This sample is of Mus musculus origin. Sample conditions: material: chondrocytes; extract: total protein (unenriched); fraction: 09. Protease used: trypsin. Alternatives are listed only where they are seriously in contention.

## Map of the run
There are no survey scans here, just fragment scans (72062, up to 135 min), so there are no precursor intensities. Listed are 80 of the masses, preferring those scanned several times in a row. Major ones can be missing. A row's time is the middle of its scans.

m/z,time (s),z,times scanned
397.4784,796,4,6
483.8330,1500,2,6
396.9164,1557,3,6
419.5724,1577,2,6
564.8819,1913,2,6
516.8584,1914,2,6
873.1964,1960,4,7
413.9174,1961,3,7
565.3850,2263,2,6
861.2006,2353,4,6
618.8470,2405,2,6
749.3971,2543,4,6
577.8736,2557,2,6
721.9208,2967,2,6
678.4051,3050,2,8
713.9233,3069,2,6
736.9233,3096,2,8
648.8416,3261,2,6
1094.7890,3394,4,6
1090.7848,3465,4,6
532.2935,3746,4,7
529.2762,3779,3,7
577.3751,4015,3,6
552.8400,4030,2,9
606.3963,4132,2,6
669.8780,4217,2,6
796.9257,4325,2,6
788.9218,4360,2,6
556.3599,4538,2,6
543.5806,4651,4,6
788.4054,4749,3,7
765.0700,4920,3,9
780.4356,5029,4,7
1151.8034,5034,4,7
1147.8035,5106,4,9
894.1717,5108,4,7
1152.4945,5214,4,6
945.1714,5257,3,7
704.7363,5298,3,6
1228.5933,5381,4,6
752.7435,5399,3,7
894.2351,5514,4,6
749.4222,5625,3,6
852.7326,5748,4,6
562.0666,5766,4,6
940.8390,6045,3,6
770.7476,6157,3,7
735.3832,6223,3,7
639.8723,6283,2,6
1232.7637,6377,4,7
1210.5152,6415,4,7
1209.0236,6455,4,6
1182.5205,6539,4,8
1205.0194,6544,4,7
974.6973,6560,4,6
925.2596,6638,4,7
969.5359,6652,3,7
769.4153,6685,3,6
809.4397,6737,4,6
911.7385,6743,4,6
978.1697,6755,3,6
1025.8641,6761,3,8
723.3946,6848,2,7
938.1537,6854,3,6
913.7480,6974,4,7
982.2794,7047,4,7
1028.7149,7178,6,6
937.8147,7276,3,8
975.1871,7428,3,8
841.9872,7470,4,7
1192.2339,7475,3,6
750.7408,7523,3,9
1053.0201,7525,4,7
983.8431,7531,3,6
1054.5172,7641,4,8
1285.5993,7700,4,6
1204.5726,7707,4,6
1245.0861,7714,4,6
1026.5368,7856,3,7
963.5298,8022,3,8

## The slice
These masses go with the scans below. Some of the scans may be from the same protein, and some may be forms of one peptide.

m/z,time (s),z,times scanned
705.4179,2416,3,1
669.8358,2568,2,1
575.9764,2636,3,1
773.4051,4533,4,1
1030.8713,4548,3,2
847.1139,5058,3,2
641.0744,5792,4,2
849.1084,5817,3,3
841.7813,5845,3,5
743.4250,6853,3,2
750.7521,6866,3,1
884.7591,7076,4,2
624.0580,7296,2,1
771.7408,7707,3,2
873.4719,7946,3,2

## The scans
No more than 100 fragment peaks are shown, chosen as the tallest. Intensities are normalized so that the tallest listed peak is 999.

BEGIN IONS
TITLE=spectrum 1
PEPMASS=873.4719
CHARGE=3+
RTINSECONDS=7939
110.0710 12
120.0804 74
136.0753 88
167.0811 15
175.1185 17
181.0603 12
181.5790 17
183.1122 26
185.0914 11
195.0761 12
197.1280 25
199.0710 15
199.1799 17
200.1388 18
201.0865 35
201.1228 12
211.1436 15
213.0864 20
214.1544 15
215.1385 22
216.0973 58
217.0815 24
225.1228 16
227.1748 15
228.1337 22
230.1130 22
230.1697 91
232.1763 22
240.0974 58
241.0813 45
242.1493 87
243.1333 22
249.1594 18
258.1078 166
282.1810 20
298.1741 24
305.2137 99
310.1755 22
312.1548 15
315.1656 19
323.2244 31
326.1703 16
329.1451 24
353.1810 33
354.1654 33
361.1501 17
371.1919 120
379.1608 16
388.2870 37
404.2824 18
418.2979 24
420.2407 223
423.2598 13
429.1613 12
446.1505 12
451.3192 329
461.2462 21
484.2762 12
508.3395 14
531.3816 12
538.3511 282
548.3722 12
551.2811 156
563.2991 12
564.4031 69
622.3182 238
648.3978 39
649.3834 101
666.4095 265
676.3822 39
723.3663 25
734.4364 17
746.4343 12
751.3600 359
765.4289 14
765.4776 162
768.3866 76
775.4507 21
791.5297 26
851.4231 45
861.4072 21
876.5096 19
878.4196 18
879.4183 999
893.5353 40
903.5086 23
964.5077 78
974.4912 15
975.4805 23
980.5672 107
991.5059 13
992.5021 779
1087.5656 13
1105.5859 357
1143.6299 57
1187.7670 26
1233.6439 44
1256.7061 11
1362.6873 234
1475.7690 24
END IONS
First choice: (+304.21)-N(+0.98)MAEQIIQEIYSQVQSK(+304.21)
Confidence in the match: 99%
Fragment annotation:
mz,ion
879.4183,b(5)
992.5021,b(6)
751.3600,b(4)
1105.5859,b(7)
451.3192,y(1)
538.3511,y(2)
666.4095,y(3)
622.3182,b(3)
1362.6873,b(9)
420.2407,b(1)
258.1078,int. EQ
765.4776,y(4)
551.2811,b(2)
371.1919,int. EQI
980.5672,y(6)
649.3834,y(3)-NH3
305.2137,whole tag
136.0753,Y immonium
242.1493,int. QI
964.5077,a(6)
216.0973,int. SQ
240.0974,int. EQ-H2O
1143.6299,y(7)
851.4231,a(5)
1233.6439,b(8)
893.5353,y(5)
648.3978,y(3)-H2O
201.0865,int. AE
353.1810,int. EQI-H2O
723.3663,a(4)
1475.7690,b(10)
329.1451,int. AEQ
975.4805,b(6)-NH3
228.1337,int. QV
230.1130,int. EQ-CO
215.1385,int. EI-CO
243.1333,int. EI
861.4072,b(5)-H2O
876.5096,y(5)-NH3
315.1656,int. SQV
200.1388,int. QV-CO
361.1501,int. YSQ-H2O
199.1799,int. II-CO
379.1608,int. YSQ
225.1228,int. EI-H2O
227.1748,int. II
974.4912,b(6)-H2O
214.1544,int. QI-CO
1087.5656,b(7)-H2O
484.2762,int. EQII
1256.7061,y(8)

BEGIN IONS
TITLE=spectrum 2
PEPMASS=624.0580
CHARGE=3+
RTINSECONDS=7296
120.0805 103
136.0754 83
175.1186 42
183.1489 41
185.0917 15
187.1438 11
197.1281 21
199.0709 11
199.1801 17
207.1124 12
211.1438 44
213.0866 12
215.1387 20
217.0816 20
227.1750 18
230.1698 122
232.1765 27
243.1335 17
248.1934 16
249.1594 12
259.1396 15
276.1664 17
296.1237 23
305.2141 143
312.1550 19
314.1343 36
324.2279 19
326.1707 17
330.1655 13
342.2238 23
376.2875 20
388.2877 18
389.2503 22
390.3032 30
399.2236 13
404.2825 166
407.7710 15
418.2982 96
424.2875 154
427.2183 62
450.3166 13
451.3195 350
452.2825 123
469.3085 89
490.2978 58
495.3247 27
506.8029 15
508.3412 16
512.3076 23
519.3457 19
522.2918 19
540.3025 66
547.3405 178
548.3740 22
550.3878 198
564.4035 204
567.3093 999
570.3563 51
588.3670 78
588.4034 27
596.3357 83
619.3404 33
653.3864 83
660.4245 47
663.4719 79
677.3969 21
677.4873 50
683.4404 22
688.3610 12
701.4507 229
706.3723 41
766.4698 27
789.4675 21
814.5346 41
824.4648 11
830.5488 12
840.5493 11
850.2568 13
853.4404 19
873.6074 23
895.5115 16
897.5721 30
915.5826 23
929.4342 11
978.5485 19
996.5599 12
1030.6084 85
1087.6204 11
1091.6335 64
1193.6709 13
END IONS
First choice: (+304.21)-VPSLLTDYILK(+304.21)
Confidence in the match: 99%
Fragment annotation:
mz,ion
451.3195,y(1)
701.4507,b(4)
564.4035,y(2)
404.2825,b(1)
305.2141,whole tag
1030.6084,b(7)
136.0754,Y immonium
588.3670,b(3)
570.3563,b(3)-H2O
677.4873,y(3)
814.5346,b(5)
897.5721,b(6)-H2O
512.3076,int. PSLLT
915.5826,b(6)
683.4404,b(4)-H2O
376.2875,a(1)
312.1550,int. LTD-H2O
1193.6709,b(8)
330.1655,int. LTD
840.5493,y(4)

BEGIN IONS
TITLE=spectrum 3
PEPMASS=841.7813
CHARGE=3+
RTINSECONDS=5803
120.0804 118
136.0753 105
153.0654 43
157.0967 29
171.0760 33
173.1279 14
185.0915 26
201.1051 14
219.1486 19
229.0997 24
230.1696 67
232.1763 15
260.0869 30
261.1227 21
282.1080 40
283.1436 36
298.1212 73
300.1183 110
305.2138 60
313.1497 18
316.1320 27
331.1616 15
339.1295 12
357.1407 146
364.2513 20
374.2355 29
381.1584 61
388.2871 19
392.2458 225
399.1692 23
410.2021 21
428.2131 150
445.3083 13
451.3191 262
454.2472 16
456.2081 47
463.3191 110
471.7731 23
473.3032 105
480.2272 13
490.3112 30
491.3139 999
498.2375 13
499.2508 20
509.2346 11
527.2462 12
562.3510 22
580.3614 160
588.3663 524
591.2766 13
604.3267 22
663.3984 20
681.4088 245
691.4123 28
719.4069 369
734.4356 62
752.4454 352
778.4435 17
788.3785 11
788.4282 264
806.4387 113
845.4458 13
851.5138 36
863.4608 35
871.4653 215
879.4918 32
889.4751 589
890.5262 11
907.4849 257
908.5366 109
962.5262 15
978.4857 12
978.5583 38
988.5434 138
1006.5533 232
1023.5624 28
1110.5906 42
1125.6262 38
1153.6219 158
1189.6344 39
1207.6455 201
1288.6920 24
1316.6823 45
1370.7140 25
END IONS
First choice: (+304.21)-SVPMSTVFYPSDGVATEK(+304.21)
Confidence in the match: 99%
Fragment annotation:
mz,ion
491.3139,b(2)
889.4751,b(6)-H2O
588.3663,b(3)
719.4069,b(4)
752.4454,y(4)
788.4282,b(5)-H2O
451.3191,y(1)
907.4849,b(6)
681.4088,y(3)
1006.5533,b(7)
392.2458,b(1)
1207.6455,y(9)
580.3614,y(2)
1153.6219,b(8)
357.1407,int. PSDG
988.5434,b(7)-H2O
120.0804,F immonium
806.4387,b(5)
300.1183,int. PSD
463.3191,a(2)
908.5366,y(6)
473.3032,b(2)-H2O
136.0753,Y immonium
298.1212,int. PMS-H2O
734.4356,y(4)-H2O
305.2138,whole tag
456.2081,int. PSDGV
1316.6823,b(9)
1110.5906,y(8)
282.1080,int. PSD-H2O
1189.6344,y(9)-H2O
978.5583,a(7)
1125.6262,a(8)
851.5138,y(5)
879.4918,a(6)
260.0869,int. SDG
157.0967,int. GV
691.4123,a(4)
1023.5624,y(7)
316.1320,int. PMS
185.0915,int. PS
1370.7140,y(10)
229.0997,int. PM
1288.6920,a(9)
604.3267,y(9)^2
562.3510,y(2)-H2O
261.1227,int. YP
364.2513,a(1)
663.3984,y(3)-H2O
778.4435,a(5)
201.1051,int. PM-CO
527.2462,int. PSDGVA
890.5262,y(6)-H2O

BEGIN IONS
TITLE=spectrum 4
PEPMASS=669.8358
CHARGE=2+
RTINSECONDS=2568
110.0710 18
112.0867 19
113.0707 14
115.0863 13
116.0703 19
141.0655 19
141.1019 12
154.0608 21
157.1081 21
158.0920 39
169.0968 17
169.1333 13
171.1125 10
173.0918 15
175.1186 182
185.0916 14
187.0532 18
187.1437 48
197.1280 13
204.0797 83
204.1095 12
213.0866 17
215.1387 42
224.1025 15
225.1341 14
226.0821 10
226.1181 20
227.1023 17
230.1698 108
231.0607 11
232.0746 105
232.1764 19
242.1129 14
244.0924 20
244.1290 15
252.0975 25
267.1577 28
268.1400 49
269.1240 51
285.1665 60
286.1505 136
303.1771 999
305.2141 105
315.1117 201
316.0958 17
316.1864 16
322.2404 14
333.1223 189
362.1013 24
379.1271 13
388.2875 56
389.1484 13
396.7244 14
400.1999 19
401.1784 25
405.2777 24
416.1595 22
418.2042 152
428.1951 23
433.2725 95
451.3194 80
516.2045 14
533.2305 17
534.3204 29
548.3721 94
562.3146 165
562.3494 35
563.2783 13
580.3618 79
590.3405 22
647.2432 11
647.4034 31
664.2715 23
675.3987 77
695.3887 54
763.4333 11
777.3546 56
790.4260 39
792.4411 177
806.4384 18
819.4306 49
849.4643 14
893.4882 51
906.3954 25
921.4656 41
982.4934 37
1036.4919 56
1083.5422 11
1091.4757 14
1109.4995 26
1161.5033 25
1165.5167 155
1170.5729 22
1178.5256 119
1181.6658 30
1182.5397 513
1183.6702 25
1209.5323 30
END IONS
First choice: (+304.21)-QEIMDDQR
Confidence in the match: 99%
Fragment annotation:
mz,ion
303.1771,y(2)
175.1186,y(1)
562.3146,b(2)
418.2042,y(3)
286.1505,y(2)-NH3
305.2141,whole tag
433.2725,b(1)
675.3987,b(3)
285.1665,y(2)-H2O
777.3546,y(6)
1036.4919,b(6)
921.4656,b(5)
158.0920,y(1)-NH3
647.4034,a(3)
534.3204,a(2)
906.3954,y(7)
401.1784,y(3)-NH3
362.1013,int. MDD
405.2777,a(1)
664.2715,y(5)
157.1081,y(1)-H2O
112.0867,R-NH3 immonium
806.4384,b(4)
533.2305,y(4)
516.2045,y(4)-NH3
647.2432,y(5)-NH3

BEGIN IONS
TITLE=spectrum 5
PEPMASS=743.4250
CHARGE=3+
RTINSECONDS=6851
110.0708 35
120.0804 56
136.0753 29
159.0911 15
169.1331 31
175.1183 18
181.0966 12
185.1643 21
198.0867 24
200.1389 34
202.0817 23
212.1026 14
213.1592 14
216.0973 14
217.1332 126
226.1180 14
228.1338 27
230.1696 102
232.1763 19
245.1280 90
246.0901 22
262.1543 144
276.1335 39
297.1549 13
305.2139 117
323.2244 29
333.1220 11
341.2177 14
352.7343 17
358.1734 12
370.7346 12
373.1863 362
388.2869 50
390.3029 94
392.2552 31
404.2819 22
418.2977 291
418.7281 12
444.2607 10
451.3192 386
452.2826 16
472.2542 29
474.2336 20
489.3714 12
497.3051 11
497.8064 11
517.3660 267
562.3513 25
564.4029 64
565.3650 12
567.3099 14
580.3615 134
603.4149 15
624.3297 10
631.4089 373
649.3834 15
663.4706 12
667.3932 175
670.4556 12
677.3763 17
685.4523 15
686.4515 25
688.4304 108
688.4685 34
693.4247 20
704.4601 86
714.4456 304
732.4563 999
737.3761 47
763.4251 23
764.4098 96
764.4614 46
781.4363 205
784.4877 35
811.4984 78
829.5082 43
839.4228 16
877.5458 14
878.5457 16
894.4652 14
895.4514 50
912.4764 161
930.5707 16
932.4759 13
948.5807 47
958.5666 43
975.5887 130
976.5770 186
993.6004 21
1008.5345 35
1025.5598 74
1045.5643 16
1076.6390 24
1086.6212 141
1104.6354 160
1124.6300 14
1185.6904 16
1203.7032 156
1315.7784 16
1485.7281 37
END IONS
First choice: (+304.21)-IVNTPFQVLMNSEK(+304.21)
Confidence in the match: 99%
Fragment annotation:
mz,ion
732.4563,b(4)
451.3192,y(1)
631.4089,b(3)
373.1863,int. PFQ
714.4456,b(4)-H2O
418.2977,b(1)
517.3660,b(2)
781.4363,y(4)
976.5770,b(6)
667.3932,y(3)
912.4764,y(5)
1104.6354,b(7)
1203.7032,b(8)
1086.6212,b(7)-H2O
580.3615,y(2)
217.1332,int. PF-CO
305.2139,whole tag
764.4098,y(4)-NH3
390.3029,a(1)
245.1280,int. PF
704.4601,a(4)
811.4984,b(5)-H2O
1025.5598,y(6)
120.0804,F immonium
895.4514,y(5)-NH3
948.5807,a(6)
958.5666,b(6)-H2O
829.5082,b(5)
276.1335,int. FQ
1008.5345,y(6)-NH3
200.1389,int. QV-CO
472.2542,int. PFQV
228.1338,int. QV
562.3513,y(2)-H2O
198.0867,int. NT-H2O
1076.6390,a(7)
202.0817,int. NS
763.4251,y(4)-H2O
246.0901,int. MN
185.1643,int. VL-CO
474.2336,int. TPFQ
1185.6904,b(8)-H2O
603.4149,a(3)
649.3834,y(3)-H2O
213.1592,int. VL
1124.6300,y(7)
894.4652,y(5)-H2O
341.2177,int. QVL
216.0973,int. NT
489.3714,a(2)
333.1220,int. MNS

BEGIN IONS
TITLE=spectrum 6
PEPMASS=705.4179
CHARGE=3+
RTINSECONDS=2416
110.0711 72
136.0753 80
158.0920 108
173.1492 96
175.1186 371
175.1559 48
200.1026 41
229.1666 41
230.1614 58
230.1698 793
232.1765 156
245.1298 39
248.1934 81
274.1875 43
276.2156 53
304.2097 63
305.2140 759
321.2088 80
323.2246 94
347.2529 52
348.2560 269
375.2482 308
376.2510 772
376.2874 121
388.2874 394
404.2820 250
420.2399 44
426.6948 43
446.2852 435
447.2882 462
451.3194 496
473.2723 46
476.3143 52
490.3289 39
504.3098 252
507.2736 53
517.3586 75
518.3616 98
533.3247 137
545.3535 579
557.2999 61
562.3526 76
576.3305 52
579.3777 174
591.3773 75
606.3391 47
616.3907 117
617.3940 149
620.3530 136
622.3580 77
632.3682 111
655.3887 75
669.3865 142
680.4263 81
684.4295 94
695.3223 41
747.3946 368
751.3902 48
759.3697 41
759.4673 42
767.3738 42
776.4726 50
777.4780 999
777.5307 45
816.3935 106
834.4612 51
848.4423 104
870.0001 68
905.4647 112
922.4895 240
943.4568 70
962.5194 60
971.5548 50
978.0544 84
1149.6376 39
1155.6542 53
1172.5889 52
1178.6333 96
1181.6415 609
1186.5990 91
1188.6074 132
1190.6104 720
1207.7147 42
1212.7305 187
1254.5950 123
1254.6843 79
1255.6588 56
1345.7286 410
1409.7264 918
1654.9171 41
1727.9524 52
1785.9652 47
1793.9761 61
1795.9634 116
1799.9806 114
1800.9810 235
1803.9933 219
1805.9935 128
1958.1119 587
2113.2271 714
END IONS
First choice: (+304.21)-AQQDTGK(+304.21)PTQK(+304.21)
Confidence in the match: 99%
Fragment annotation:
mz,ion
777.4780,y(4)
376.2510,b(1)
305.2140,whole tag
451.3194,y(1)
747.3946,b(4)
348.2560,a(1)
504.3098,b(2)
579.3777,y(2)
669.3865,b(7)^2
905.4647,b(6)
632.3682,b(3)
848.4423,b(5)
684.4295,y(7)^2
680.4263,y(3)
562.3526,y(2)-NH3
591.3773,int. TGK(+304.21)
870.0001,y(10)^2
476.3143,a(2)
759.4673,y(4)-H2O

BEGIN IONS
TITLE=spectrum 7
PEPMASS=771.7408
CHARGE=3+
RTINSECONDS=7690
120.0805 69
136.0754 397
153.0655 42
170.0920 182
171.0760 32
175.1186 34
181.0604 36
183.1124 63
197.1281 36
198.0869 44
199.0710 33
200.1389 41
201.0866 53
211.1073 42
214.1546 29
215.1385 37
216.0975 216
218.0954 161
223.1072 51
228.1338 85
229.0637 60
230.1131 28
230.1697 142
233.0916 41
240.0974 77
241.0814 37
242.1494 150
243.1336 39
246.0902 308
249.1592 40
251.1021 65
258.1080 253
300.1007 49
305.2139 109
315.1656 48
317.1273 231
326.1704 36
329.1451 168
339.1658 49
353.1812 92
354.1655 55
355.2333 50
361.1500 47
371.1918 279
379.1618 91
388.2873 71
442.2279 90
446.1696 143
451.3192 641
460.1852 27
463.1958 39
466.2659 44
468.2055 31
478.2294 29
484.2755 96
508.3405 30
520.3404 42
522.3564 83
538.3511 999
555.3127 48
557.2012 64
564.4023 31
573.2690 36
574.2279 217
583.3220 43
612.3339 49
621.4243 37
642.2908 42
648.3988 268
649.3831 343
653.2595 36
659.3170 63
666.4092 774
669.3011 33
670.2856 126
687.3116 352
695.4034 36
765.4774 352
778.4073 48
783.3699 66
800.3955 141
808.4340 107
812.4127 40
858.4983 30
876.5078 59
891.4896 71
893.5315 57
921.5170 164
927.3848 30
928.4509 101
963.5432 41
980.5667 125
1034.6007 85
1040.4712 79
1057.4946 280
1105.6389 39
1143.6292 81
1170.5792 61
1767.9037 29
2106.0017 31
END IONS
Against scan 1, this peptide measures about 305.19 Da lighter. The peaks in common include that scan's y(1), y(2), y(3), y(4), y(5), y(6) and y(7). Moved by the same mass: that scan's b(2) to 246.0902, b(3) to 317.1273, b(4) to 446.1696, b(5) to 574.2279, b(6) to 687.3116.
First choice: NMAEQIIQEIYSQVQSK(+304.21)
Confidence in the match: 99%
Fragment annotation:
mz,ion
538.3511,y(2)
666.4092,y(3)
451.3192,y(1)
136.0754,Y immonium
687.3116,b(6)
765.4774,y(4)
649.3831,y(3)-NH3
246.0902,b(2)
1057.4946,b(9)
371.1918,int. EQI
648.3988,y(3)-H2O
258.1080,int. EQ
317.1273,b(3)
574.2279,b(5)
216.0975,int. SQ
329.1451,int. AEQ
218.0954,a(2)
242.1494,int. QI
446.1696,b(4)
800.3955,b(7)
670.2856,b(6)-NH3
980.5667,y(6)
305.2139,whole tag
928.4509,b(8)
484.2755,int. EQII
353.1812,int. EQI-H2O
379.1618,int. YSQ
442.2279,int. AEQI
228.1338,int. QV
1143.6292,y(7)
1040.4712,b(9)-NH3
240.0974,int. EQ-H2O
783.3699,b(7)-NH3
251.1021,int. YS
557.2012,b(5)-NH3
659.3170,a(6)
1170.5792,b(10)
229.0637,b(2)-NH3
876.5078,y(5)-NH3
893.5315,y(5)
201.0866,int. AE
223.1072,int. YS-CO
355.2333,int. QII
300.1007,b(3)-NH3
315.1656,int. SQV
361.1500,int. YSQ-H2O
198.0869,int. SQ-H2O
520.3404,y(2)-H2O
200.1389,int. QV-CO
233.0916,int. YS-H2O
963.5432,y(6)-NH3
243.1336,int. EI
215.1385,int. EI-CO
669.3011,b(6)-H2O
214.1546,int. QI-CO
478.2294,int. YSQV
230.1131,int. EQ-CO
460.1852,int. MAEQ

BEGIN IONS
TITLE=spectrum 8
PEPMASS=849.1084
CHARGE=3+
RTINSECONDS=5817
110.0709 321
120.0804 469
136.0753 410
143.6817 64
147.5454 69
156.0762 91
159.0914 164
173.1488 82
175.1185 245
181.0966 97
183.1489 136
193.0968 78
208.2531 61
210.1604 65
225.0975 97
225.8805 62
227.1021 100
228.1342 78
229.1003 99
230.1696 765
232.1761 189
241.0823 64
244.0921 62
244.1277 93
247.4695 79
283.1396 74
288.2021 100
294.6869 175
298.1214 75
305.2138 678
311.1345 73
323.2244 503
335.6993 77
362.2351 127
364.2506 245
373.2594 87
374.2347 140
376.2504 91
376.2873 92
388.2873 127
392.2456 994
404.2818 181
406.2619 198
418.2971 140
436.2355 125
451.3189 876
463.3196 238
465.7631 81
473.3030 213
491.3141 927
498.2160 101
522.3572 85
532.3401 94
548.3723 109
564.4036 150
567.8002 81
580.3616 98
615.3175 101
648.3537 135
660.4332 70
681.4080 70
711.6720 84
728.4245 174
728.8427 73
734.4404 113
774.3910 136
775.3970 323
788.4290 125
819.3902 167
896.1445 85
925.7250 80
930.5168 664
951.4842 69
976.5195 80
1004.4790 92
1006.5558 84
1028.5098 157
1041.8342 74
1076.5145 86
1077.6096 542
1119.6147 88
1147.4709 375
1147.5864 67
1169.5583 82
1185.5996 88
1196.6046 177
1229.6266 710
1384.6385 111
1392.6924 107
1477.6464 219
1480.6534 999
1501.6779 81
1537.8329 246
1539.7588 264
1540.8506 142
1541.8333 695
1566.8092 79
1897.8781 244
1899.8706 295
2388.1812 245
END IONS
First choice: none found

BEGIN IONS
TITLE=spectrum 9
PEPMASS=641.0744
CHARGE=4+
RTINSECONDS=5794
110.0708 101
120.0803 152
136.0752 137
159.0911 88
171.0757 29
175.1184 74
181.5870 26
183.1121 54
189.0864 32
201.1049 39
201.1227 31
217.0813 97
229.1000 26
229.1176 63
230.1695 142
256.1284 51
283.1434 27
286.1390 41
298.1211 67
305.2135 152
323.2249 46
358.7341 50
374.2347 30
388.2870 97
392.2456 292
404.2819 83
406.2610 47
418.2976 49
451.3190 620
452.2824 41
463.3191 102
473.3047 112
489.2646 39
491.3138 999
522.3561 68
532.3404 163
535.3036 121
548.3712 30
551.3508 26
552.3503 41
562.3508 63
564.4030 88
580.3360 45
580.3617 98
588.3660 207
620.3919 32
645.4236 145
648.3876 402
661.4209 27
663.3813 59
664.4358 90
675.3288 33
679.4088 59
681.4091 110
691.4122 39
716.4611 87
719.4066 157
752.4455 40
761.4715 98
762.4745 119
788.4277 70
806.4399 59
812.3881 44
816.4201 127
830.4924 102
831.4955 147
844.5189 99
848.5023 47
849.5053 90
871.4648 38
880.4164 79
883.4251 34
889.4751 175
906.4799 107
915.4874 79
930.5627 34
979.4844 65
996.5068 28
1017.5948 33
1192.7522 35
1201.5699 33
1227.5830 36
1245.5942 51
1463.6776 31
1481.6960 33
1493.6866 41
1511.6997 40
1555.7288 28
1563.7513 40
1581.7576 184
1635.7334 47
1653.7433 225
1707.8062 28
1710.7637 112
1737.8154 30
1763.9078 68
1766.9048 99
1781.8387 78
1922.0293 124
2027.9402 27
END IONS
Against scan 3, the neutral mass is about 37.95 Da heavier. Shared peaks include that scan's b(2), b(3), b(4), b(5), y(1), y(2), y(3) and y(4). Shifted by that mass: that scan's y(9) to 1245.5942.
First choice: (+304.21)-SVPMSTVFYPSDGVATEK(+304.21) with a calcium ion in place of two protons (+37.947 Da) (unlocalised)
Confidence in the match: 90%
Fragment annotation:
mz,ion
491.3138,b(2)
451.3190,y(1)
392.2456,b(1)
1653.7433,b(12)
588.3660,b(3)
889.4751,b(6)-H2O
719.4066,b(4)
120.0803,F immonium
305.2135,whole tag
136.0752,Y immonium
473.3047,b(2)-H2O
1710.7637,b(13)
681.4091,y(3)
463.3191,a(2)
580.3617,y(2)
788.4277,b(5)-H2O
562.3508,y(2)-H2O
806.4399,b(5)
183.1121,int. TV-H2O
1245.5942,y(9)
1635.7334,b(12)-H2O
752.4455,y(4)
201.1049,int. PM-CO
691.4122,a(4)
1227.5830,y(9)-H2O
189.0864,int. ST
201.1227,int. TV
1737.8154,y(13)-H2O
171.0757,int. ST-H2O
1555.7288,y(11)
229.1000,int. PM

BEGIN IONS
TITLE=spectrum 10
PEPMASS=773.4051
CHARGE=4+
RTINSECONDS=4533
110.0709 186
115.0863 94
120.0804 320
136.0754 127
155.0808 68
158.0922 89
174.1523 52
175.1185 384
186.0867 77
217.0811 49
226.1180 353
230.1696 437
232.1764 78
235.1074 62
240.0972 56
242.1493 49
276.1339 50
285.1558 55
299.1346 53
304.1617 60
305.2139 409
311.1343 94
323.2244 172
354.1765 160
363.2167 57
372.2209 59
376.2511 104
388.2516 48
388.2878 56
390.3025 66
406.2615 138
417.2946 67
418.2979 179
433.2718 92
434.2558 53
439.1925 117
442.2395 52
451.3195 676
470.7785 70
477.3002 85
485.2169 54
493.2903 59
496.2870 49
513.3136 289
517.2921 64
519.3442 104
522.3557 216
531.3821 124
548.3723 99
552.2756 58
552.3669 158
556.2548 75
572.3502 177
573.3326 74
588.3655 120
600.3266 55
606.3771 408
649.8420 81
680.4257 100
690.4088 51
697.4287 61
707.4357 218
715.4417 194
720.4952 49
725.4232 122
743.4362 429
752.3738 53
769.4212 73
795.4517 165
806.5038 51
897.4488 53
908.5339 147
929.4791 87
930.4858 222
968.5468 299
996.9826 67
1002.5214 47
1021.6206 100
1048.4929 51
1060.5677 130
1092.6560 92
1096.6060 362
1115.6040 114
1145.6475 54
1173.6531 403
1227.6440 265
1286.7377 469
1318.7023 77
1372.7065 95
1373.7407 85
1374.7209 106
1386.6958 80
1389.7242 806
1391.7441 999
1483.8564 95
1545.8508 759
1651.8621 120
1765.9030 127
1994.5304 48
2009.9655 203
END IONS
First choice: (+304.21)-TSRPENAIIYSN(+0.98)NEDFQVGQAK(+304.21)
Confidence in the match: 80%
Could also be: (+304.21)-TSRPENAIIYSNN(+0.98)EDFQVGQAK(+304.21) (15%)
Fragment annotation, taking the likeliest candidate:
mz,ion
451.3195,y(1)
1286.7377,b(9)
305.2139,whole tag
1173.6531,b(8)
120.0804,F immonium
707.4357,y(4)
522.3557,y(2)
2009.9655,b(15)
406.2615,b(1)
1060.5677,b(7)
136.0754,Y immonium
1765.9030,b(13)
1651.8621,b(12)
996.9826,b(15)-NH3^2
493.2903,b(2)
285.1558,int. QVG
690.4088,y(4)-NH3
806.5038,y(5)

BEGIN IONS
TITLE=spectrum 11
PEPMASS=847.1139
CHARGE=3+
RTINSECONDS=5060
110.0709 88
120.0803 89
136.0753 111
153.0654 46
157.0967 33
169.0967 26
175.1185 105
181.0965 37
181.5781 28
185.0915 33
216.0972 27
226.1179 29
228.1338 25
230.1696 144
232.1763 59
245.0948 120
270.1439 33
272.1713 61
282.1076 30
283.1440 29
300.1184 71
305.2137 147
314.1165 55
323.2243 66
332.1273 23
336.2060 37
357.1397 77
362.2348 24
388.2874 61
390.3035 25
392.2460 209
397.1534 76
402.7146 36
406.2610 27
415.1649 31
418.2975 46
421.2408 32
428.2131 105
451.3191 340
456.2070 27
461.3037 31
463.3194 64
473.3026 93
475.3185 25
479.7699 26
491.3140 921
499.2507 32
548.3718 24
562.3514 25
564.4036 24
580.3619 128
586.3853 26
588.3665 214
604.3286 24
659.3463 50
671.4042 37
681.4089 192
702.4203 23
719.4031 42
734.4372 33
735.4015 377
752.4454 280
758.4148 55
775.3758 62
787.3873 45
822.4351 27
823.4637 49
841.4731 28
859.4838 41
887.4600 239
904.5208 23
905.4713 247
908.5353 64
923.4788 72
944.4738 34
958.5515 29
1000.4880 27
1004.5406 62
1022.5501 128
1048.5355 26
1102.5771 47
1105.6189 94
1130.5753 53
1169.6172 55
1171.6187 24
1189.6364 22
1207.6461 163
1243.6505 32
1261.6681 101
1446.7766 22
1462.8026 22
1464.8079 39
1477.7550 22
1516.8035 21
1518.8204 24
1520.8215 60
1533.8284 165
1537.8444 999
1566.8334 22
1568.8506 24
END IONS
Compared with scan 3, this peptide measures about 16.00 Da heavier. Recurring here: scan 3's b(3), y(1), y(2), y(3), y(4), y(6), y(9) and y(9)^2. Moved by the same mass: scan 3's b(4) to 735.4015, b(5) to 822.4351, b(6) to 923.4788, b(7) to 1022.5501, b(8) to 1169.6172.
First choice: (+304.21)-SVPM(+15.99)STVFYPSDGVATEK(+304.21)
Confidence in the match: 99%
Fragment annotation:
mz,ion
491.3140,b(2)
735.4015,b(4)
451.3191,y(1)
752.4454,y(4)
905.4713,b(6)-H2O
588.3665,b(3)
392.2460,b(1)
681.4089,y(3)
1207.6461,y(9)
305.2137,whole tag
580.3619,y(2)
1022.5501,b(7)
245.0948,int. PM(+15.99)
136.0753,Y immonium
1105.6189,b(8)-CH4SO
473.3026,b(2)-H2O
120.0803,F immonium
357.1397,int. PSDG
923.4788,b(6)
300.1184,int. PSD
908.5353,y(6)
463.3194,a(2)
1004.5406,b(7)-H2O
314.1165,int. PM(+15.99)S-H2O
1169.6172,b(8)
859.4838,b(6)-CH4SO
671.4042,b(4)-CH4SO
734.4372,y(4)-H2O
185.0915,int. PS
157.0967,int. GV
282.1076,int. PSD-H2O
958.5515,b(7)-CH4SO
822.4351,b(5)
456.2070,int. PSDGV
562.3514,y(2)-H2O
228.1338,int. GVA
604.3286,y(9)^2
332.1273,int. PM(+15.99)S
1189.6364,y(9)-H2O

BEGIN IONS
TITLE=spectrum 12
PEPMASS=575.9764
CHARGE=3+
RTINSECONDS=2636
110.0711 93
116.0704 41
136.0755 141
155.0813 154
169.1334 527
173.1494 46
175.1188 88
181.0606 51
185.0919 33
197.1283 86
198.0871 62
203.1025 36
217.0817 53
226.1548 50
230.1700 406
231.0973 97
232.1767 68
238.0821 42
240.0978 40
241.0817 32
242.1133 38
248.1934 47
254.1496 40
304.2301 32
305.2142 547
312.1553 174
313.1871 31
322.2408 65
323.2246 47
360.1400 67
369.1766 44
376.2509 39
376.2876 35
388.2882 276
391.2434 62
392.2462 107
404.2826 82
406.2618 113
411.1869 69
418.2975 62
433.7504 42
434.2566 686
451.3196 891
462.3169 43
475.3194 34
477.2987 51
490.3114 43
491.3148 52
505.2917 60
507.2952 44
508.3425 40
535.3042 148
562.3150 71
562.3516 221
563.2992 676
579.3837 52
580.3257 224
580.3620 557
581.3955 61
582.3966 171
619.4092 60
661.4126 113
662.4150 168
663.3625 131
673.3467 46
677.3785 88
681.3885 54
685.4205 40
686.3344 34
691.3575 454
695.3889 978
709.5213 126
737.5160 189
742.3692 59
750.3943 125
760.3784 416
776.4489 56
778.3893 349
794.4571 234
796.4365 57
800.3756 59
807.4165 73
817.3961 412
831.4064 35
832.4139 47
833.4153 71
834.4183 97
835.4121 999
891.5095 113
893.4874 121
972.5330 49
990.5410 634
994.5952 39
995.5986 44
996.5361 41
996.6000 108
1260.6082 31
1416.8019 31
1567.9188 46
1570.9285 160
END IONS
First choice: (+304.21)-EEQSGPVDEK(+304.21)
Confidence in the match: 99%
Fragment annotation:
mz,ion
835.4121,b(5)
695.3889,y(3)
451.3196,y(1)
434.2566,b(1)
563.2992,b(2)
580.3620,y(2)
305.2142,whole tag
169.1334,int. PV-CO
691.3575,b(3)
760.3784,b(4)-H2O
817.3961,b(5)-H2O
778.3893,b(4)
794.4571,y(4)
562.3516,y(2)-H2O
312.1553,int. PVD
155.0813,int. GP
535.3042,a(2)
663.3625,a(3)
750.3943,a(4)
891.5095,y(5)
406.2618,a(1)
677.3785,y(3)-H2O
197.1283,int. PV
807.4165,a(5)
776.4489,y(4)-H2O
673.3467,b(3)-H2O
369.1766,int. GPVD
254.1496,int. GPV
242.1133,int. SGP

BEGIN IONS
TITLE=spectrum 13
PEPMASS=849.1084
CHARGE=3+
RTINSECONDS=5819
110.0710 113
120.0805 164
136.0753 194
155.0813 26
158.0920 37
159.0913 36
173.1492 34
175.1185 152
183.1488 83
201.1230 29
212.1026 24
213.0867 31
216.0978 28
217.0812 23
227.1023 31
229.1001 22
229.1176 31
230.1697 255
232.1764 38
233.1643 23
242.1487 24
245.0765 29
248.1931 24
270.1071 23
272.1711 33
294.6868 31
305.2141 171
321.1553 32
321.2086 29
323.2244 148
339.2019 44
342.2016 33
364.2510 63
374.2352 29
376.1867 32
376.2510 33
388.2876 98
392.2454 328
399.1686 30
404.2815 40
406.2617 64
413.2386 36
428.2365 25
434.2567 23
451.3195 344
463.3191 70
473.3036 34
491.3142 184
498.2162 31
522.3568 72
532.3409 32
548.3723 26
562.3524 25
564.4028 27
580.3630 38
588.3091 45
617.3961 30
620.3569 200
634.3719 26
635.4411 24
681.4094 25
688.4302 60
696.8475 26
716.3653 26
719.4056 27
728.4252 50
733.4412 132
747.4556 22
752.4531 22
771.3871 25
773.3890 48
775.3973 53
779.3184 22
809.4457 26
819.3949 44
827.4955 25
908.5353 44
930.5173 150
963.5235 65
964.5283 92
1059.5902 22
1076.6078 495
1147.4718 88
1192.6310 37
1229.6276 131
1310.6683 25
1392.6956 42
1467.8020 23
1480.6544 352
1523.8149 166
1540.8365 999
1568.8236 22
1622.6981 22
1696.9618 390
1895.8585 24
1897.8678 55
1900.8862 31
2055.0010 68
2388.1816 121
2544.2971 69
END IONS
Relative to scan 3, the neutral mass is about 21.98 Da heavier. Recurring here: scan 3's b(1), b(2), b(4), y(1), y(2), y(3), y(4) and y(6). Moved by the same mass: that scan's y(9) to 1229.6276, y(10) to 1392.6956.
First choice: (+304.21)-SVPMSTVFYPSDGVATEK(+304.21) and a sodium ion in place of a proton (+21.982 Da), position not fixed by the fragments
Confidence in the match: 90%
Fragment annotation:
mz,ion
451.3195,y(1)
392.2454,b(1)
136.0753,Y immonium
491.3142,b(2)
305.2141,whole tag
120.0805,F immonium
1229.6276,y(9)
463.3191,a(2)
2055.0010,y(16)
364.2510,a(1)
908.5353,y(6)
1392.6956,y(10)
580.3630,y(2)
473.3036,b(2)-H2O
719.4056,b(4)
696.8475,y(10)^2
681.4094,y(3)
562.3524,y(2)-H2O
752.4531,y(4)

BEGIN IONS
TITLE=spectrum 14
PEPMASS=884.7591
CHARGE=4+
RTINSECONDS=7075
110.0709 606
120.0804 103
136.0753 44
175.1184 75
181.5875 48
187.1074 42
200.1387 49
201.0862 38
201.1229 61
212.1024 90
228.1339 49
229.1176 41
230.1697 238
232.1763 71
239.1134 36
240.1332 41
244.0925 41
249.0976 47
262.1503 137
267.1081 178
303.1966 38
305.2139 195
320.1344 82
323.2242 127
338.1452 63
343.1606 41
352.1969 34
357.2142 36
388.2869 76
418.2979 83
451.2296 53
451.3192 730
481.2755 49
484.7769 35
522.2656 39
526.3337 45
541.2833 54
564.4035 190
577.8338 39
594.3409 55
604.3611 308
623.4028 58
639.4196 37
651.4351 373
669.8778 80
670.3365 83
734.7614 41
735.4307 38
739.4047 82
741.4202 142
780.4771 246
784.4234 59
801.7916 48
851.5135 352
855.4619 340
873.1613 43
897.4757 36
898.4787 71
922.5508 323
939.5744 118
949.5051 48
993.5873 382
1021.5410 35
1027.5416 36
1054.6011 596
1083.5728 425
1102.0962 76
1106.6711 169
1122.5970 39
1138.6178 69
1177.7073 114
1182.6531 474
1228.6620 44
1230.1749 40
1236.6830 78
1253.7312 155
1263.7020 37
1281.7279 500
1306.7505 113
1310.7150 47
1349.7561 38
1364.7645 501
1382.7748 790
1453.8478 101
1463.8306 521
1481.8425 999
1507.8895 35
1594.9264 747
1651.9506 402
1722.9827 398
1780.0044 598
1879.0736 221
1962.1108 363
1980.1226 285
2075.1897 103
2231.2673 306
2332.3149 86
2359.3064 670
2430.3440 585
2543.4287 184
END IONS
First choice: (+304.21)-SK(+304.21)DDQVTVIGAGVTLHEALAAAESLK(+304.21)
Confidence in the match: 99%
Fragment annotation:
mz,ion
1481.8425,b(8)
1382.7748,b(7)
1594.9264,b(9)
451.3192,y(1)
2359.3064,b(17)
110.0709,H immonium
1780.0044,b(12)
1054.6011,b(4)
2430.3440,b(18)
1463.8306,b(8)-H2O
1364.7645,b(7)-H2O
1281.7279,b(6)
1182.6531,b(5)
1651.9506,b(10)
1722.9827,b(11)
993.5873,y(7)
651.4351,y(3)
1962.1108,b(14)-H2O
851.5135,y(5)
922.5508,y(6)
1980.1226,b(14)
780.4771,y(4)
1879.0736,b(13)
305.2139,whole tag
564.4035,y(2)
2543.4287,b(19)
267.1081,int. HE
1106.6711,y(8)
1253.7312,a(6)
741.4202,b(8)^2
939.5744,b(3)
1177.7073,y(9)
1306.7505,y(10)
2075.1897,b(15)-H2O
1453.8478,a(8)
320.1344,int. HEA-H2O
338.1452,int. HEA
201.1229,int. VT
451.2296,int. LHEA
228.1339,int. QV
200.1387,int. QV-CO
249.0976,int. HE-H2O
244.0925,int. DQ
343.1606,int. DQV
201.0862,int. EA
239.1134,int. HE-CO
352.1969,int. TLH

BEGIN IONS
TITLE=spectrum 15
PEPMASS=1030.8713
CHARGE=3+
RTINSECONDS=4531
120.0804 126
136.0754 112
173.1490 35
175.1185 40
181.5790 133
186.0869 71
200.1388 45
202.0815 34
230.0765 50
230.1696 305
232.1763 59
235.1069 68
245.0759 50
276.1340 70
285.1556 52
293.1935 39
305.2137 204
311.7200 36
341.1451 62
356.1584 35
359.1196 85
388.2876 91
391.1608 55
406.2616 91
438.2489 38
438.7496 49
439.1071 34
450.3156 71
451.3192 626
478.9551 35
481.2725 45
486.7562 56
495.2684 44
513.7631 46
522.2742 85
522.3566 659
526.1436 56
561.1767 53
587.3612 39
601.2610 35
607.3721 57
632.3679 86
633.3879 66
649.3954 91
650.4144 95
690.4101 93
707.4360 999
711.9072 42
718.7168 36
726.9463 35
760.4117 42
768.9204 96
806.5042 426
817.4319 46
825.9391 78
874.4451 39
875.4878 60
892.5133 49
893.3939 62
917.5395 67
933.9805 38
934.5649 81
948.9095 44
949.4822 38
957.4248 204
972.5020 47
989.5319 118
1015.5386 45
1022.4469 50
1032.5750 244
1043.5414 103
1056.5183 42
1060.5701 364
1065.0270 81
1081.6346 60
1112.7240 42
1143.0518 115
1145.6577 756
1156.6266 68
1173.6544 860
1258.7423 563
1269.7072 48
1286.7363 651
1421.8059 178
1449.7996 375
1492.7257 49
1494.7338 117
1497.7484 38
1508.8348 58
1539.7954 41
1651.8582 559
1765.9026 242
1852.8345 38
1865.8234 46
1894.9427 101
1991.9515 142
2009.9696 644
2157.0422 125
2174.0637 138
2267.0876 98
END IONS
First choice: (+304.21)-TSRPENAIIYSNN(+0.98)EDFQVGQAK(+304.21)
Confidence in the match: 60%
Could also be: (+304.21)-TSRPENAIIYSN(+0.98)NEDFQVGQAK(+304.21) (35%)
Fragment annotation, taking the likeliest candidate:
mz,ion
707.4360,y(4)
1173.6544,b(8)
1145.6577,a(8)
522.3566,y(2)
1286.7363,b(9)
2009.9696,b(15)
451.3192,y(1)
1258.7423,a(9)
806.5042,y(5)
1449.7996,b(10)
1060.5701,b(7)
1032.5750,a(7)
1765.9026,b(13)
305.2137,whole tag
1421.8059,a(10)
1991.9515,b(15)-H2O
120.0804,F immonium
2157.0422,b(16)
989.5319,b(6)
1143.0518,b(17)^2
136.0754,Y immonium
1043.5414,b(7)-NH3
1894.9427,b(14)
2267.0876,b(17)-H2O
768.9204,b(11)^2
650.4144,y(3)
690.4101,y(4)-NH3
406.2616,b(1)
649.3954,b(3)
632.3679,b(3)-NH3
359.1196,int. NN(+0.98)E
522.2742,b(7)-NH3^2
934.5649,y(6)
825.9391,b(12)^2
186.0869,int. NA
276.1340,int. FQ
1156.6266,b(8)-NH3
917.5395,y(6)-NH3
633.3879,y(3)-NH3
341.1451,int. PEN
875.4878,b(5)
1081.6346,y(7)
486.7562,b(6)-NH3^2
391.1608,int. DFQ
285.1556,int. QVG
245.0759,int. N(+0.98)E
230.0765,int. NN(+0.98)
1269.7072,b(9)-NH3
972.5020,b(6)-NH3
817.4319,b(12)-NH3^2
495.2684,b(6)^2
760.4117,b(11)-NH3^2
874.4451,b(13)-H2O^2
438.2489,b(5)^2
202.0815,int. SN

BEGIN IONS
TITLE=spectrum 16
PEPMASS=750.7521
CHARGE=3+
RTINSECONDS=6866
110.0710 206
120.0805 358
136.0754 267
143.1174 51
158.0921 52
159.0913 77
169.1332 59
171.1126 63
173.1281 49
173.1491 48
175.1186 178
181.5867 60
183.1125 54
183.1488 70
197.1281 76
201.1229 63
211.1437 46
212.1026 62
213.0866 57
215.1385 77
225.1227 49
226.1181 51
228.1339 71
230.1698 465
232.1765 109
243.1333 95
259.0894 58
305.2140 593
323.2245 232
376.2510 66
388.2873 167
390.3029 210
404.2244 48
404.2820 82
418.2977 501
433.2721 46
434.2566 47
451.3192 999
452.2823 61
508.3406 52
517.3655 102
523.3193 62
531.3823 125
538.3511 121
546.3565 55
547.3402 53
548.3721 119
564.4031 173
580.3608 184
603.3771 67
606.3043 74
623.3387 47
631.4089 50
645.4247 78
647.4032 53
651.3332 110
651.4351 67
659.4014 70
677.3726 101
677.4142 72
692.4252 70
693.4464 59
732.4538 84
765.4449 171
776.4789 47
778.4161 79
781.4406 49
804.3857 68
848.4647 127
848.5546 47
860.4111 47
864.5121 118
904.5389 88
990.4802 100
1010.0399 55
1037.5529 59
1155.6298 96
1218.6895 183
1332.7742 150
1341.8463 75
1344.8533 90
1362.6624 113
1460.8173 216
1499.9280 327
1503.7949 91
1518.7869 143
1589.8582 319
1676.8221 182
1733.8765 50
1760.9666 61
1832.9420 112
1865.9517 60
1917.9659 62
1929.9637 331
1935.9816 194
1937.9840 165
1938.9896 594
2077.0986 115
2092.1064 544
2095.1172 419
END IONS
First choice: unknown

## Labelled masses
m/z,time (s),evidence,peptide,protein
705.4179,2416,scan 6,(+304.21)-AQQDTGK(+304.21)PTQK(+304.21),Esf1
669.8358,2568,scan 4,(+304.21)-QEIMDDQR,Esf1
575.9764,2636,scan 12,(+304.21)-EEQSGPVDEK(+304.21),Vps4b
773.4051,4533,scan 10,(+304.21)-TSRPENAIIYSN(+0.98)NEDFQVGQAK(+304.21) (site uncertain),Tkt
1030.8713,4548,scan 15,(+304.21)-TSRPENAIIYSNN(+0.98)EDFQVGQAK(+304.21) (site uncertain),Tkt
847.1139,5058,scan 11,(+304.21)-SVPM(+15.99)STVFYPSDGVATEK(+304.21),Tkt
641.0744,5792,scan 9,(+304.21)-SVPMSTVFYPSDGVATEK(+304.21) + a calcium ion in place of two protons (+37.947 Da) (site open),Tkt
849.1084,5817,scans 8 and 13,(+304.21)-SVPMSTVFYPSDGVATEK(+304.21) + a sodium ion in place of a proton (+21.982 Da) (site open),Tkt
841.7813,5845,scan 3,(+304.21)-SVPMSTVFYPSDGVATEK(+304.21),Tkt
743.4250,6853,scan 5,(+304.21)-IVNTPFQVLMNSEK(+304.21),Tm9sf4
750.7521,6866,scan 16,unknown,-
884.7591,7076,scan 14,(+304.21)-SK(+304.21)DDQVTVIGAGVTLHEALAAAESLK(+304.21),Tkt
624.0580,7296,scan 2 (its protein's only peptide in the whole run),(+304.21)-VPSLLTDYILK(+304.21),Fez2 (rests on one peptide)
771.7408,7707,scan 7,NMAEQIIQEIYSQVQSK(+304.21),Tkt
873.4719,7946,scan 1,(+304.21)-N(+0.98)MAEQIIQEIYSQVQSK(+304.21),Tkt

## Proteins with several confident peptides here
- Scans 1, 3, 7, 9, 10, 11, 13, 14 and 15: 4 peptides of Transketolase (Tkt, P40142). These scans cover residues 265-281, 439-456, 472-493 and 498-523 of its 623 residues.
- Scans 4 and 6: 2 peptides of ESF1 homolog (Esf1, Q3V1V3). These scans cover residues 5-12 and 805-815 of its 845 residues.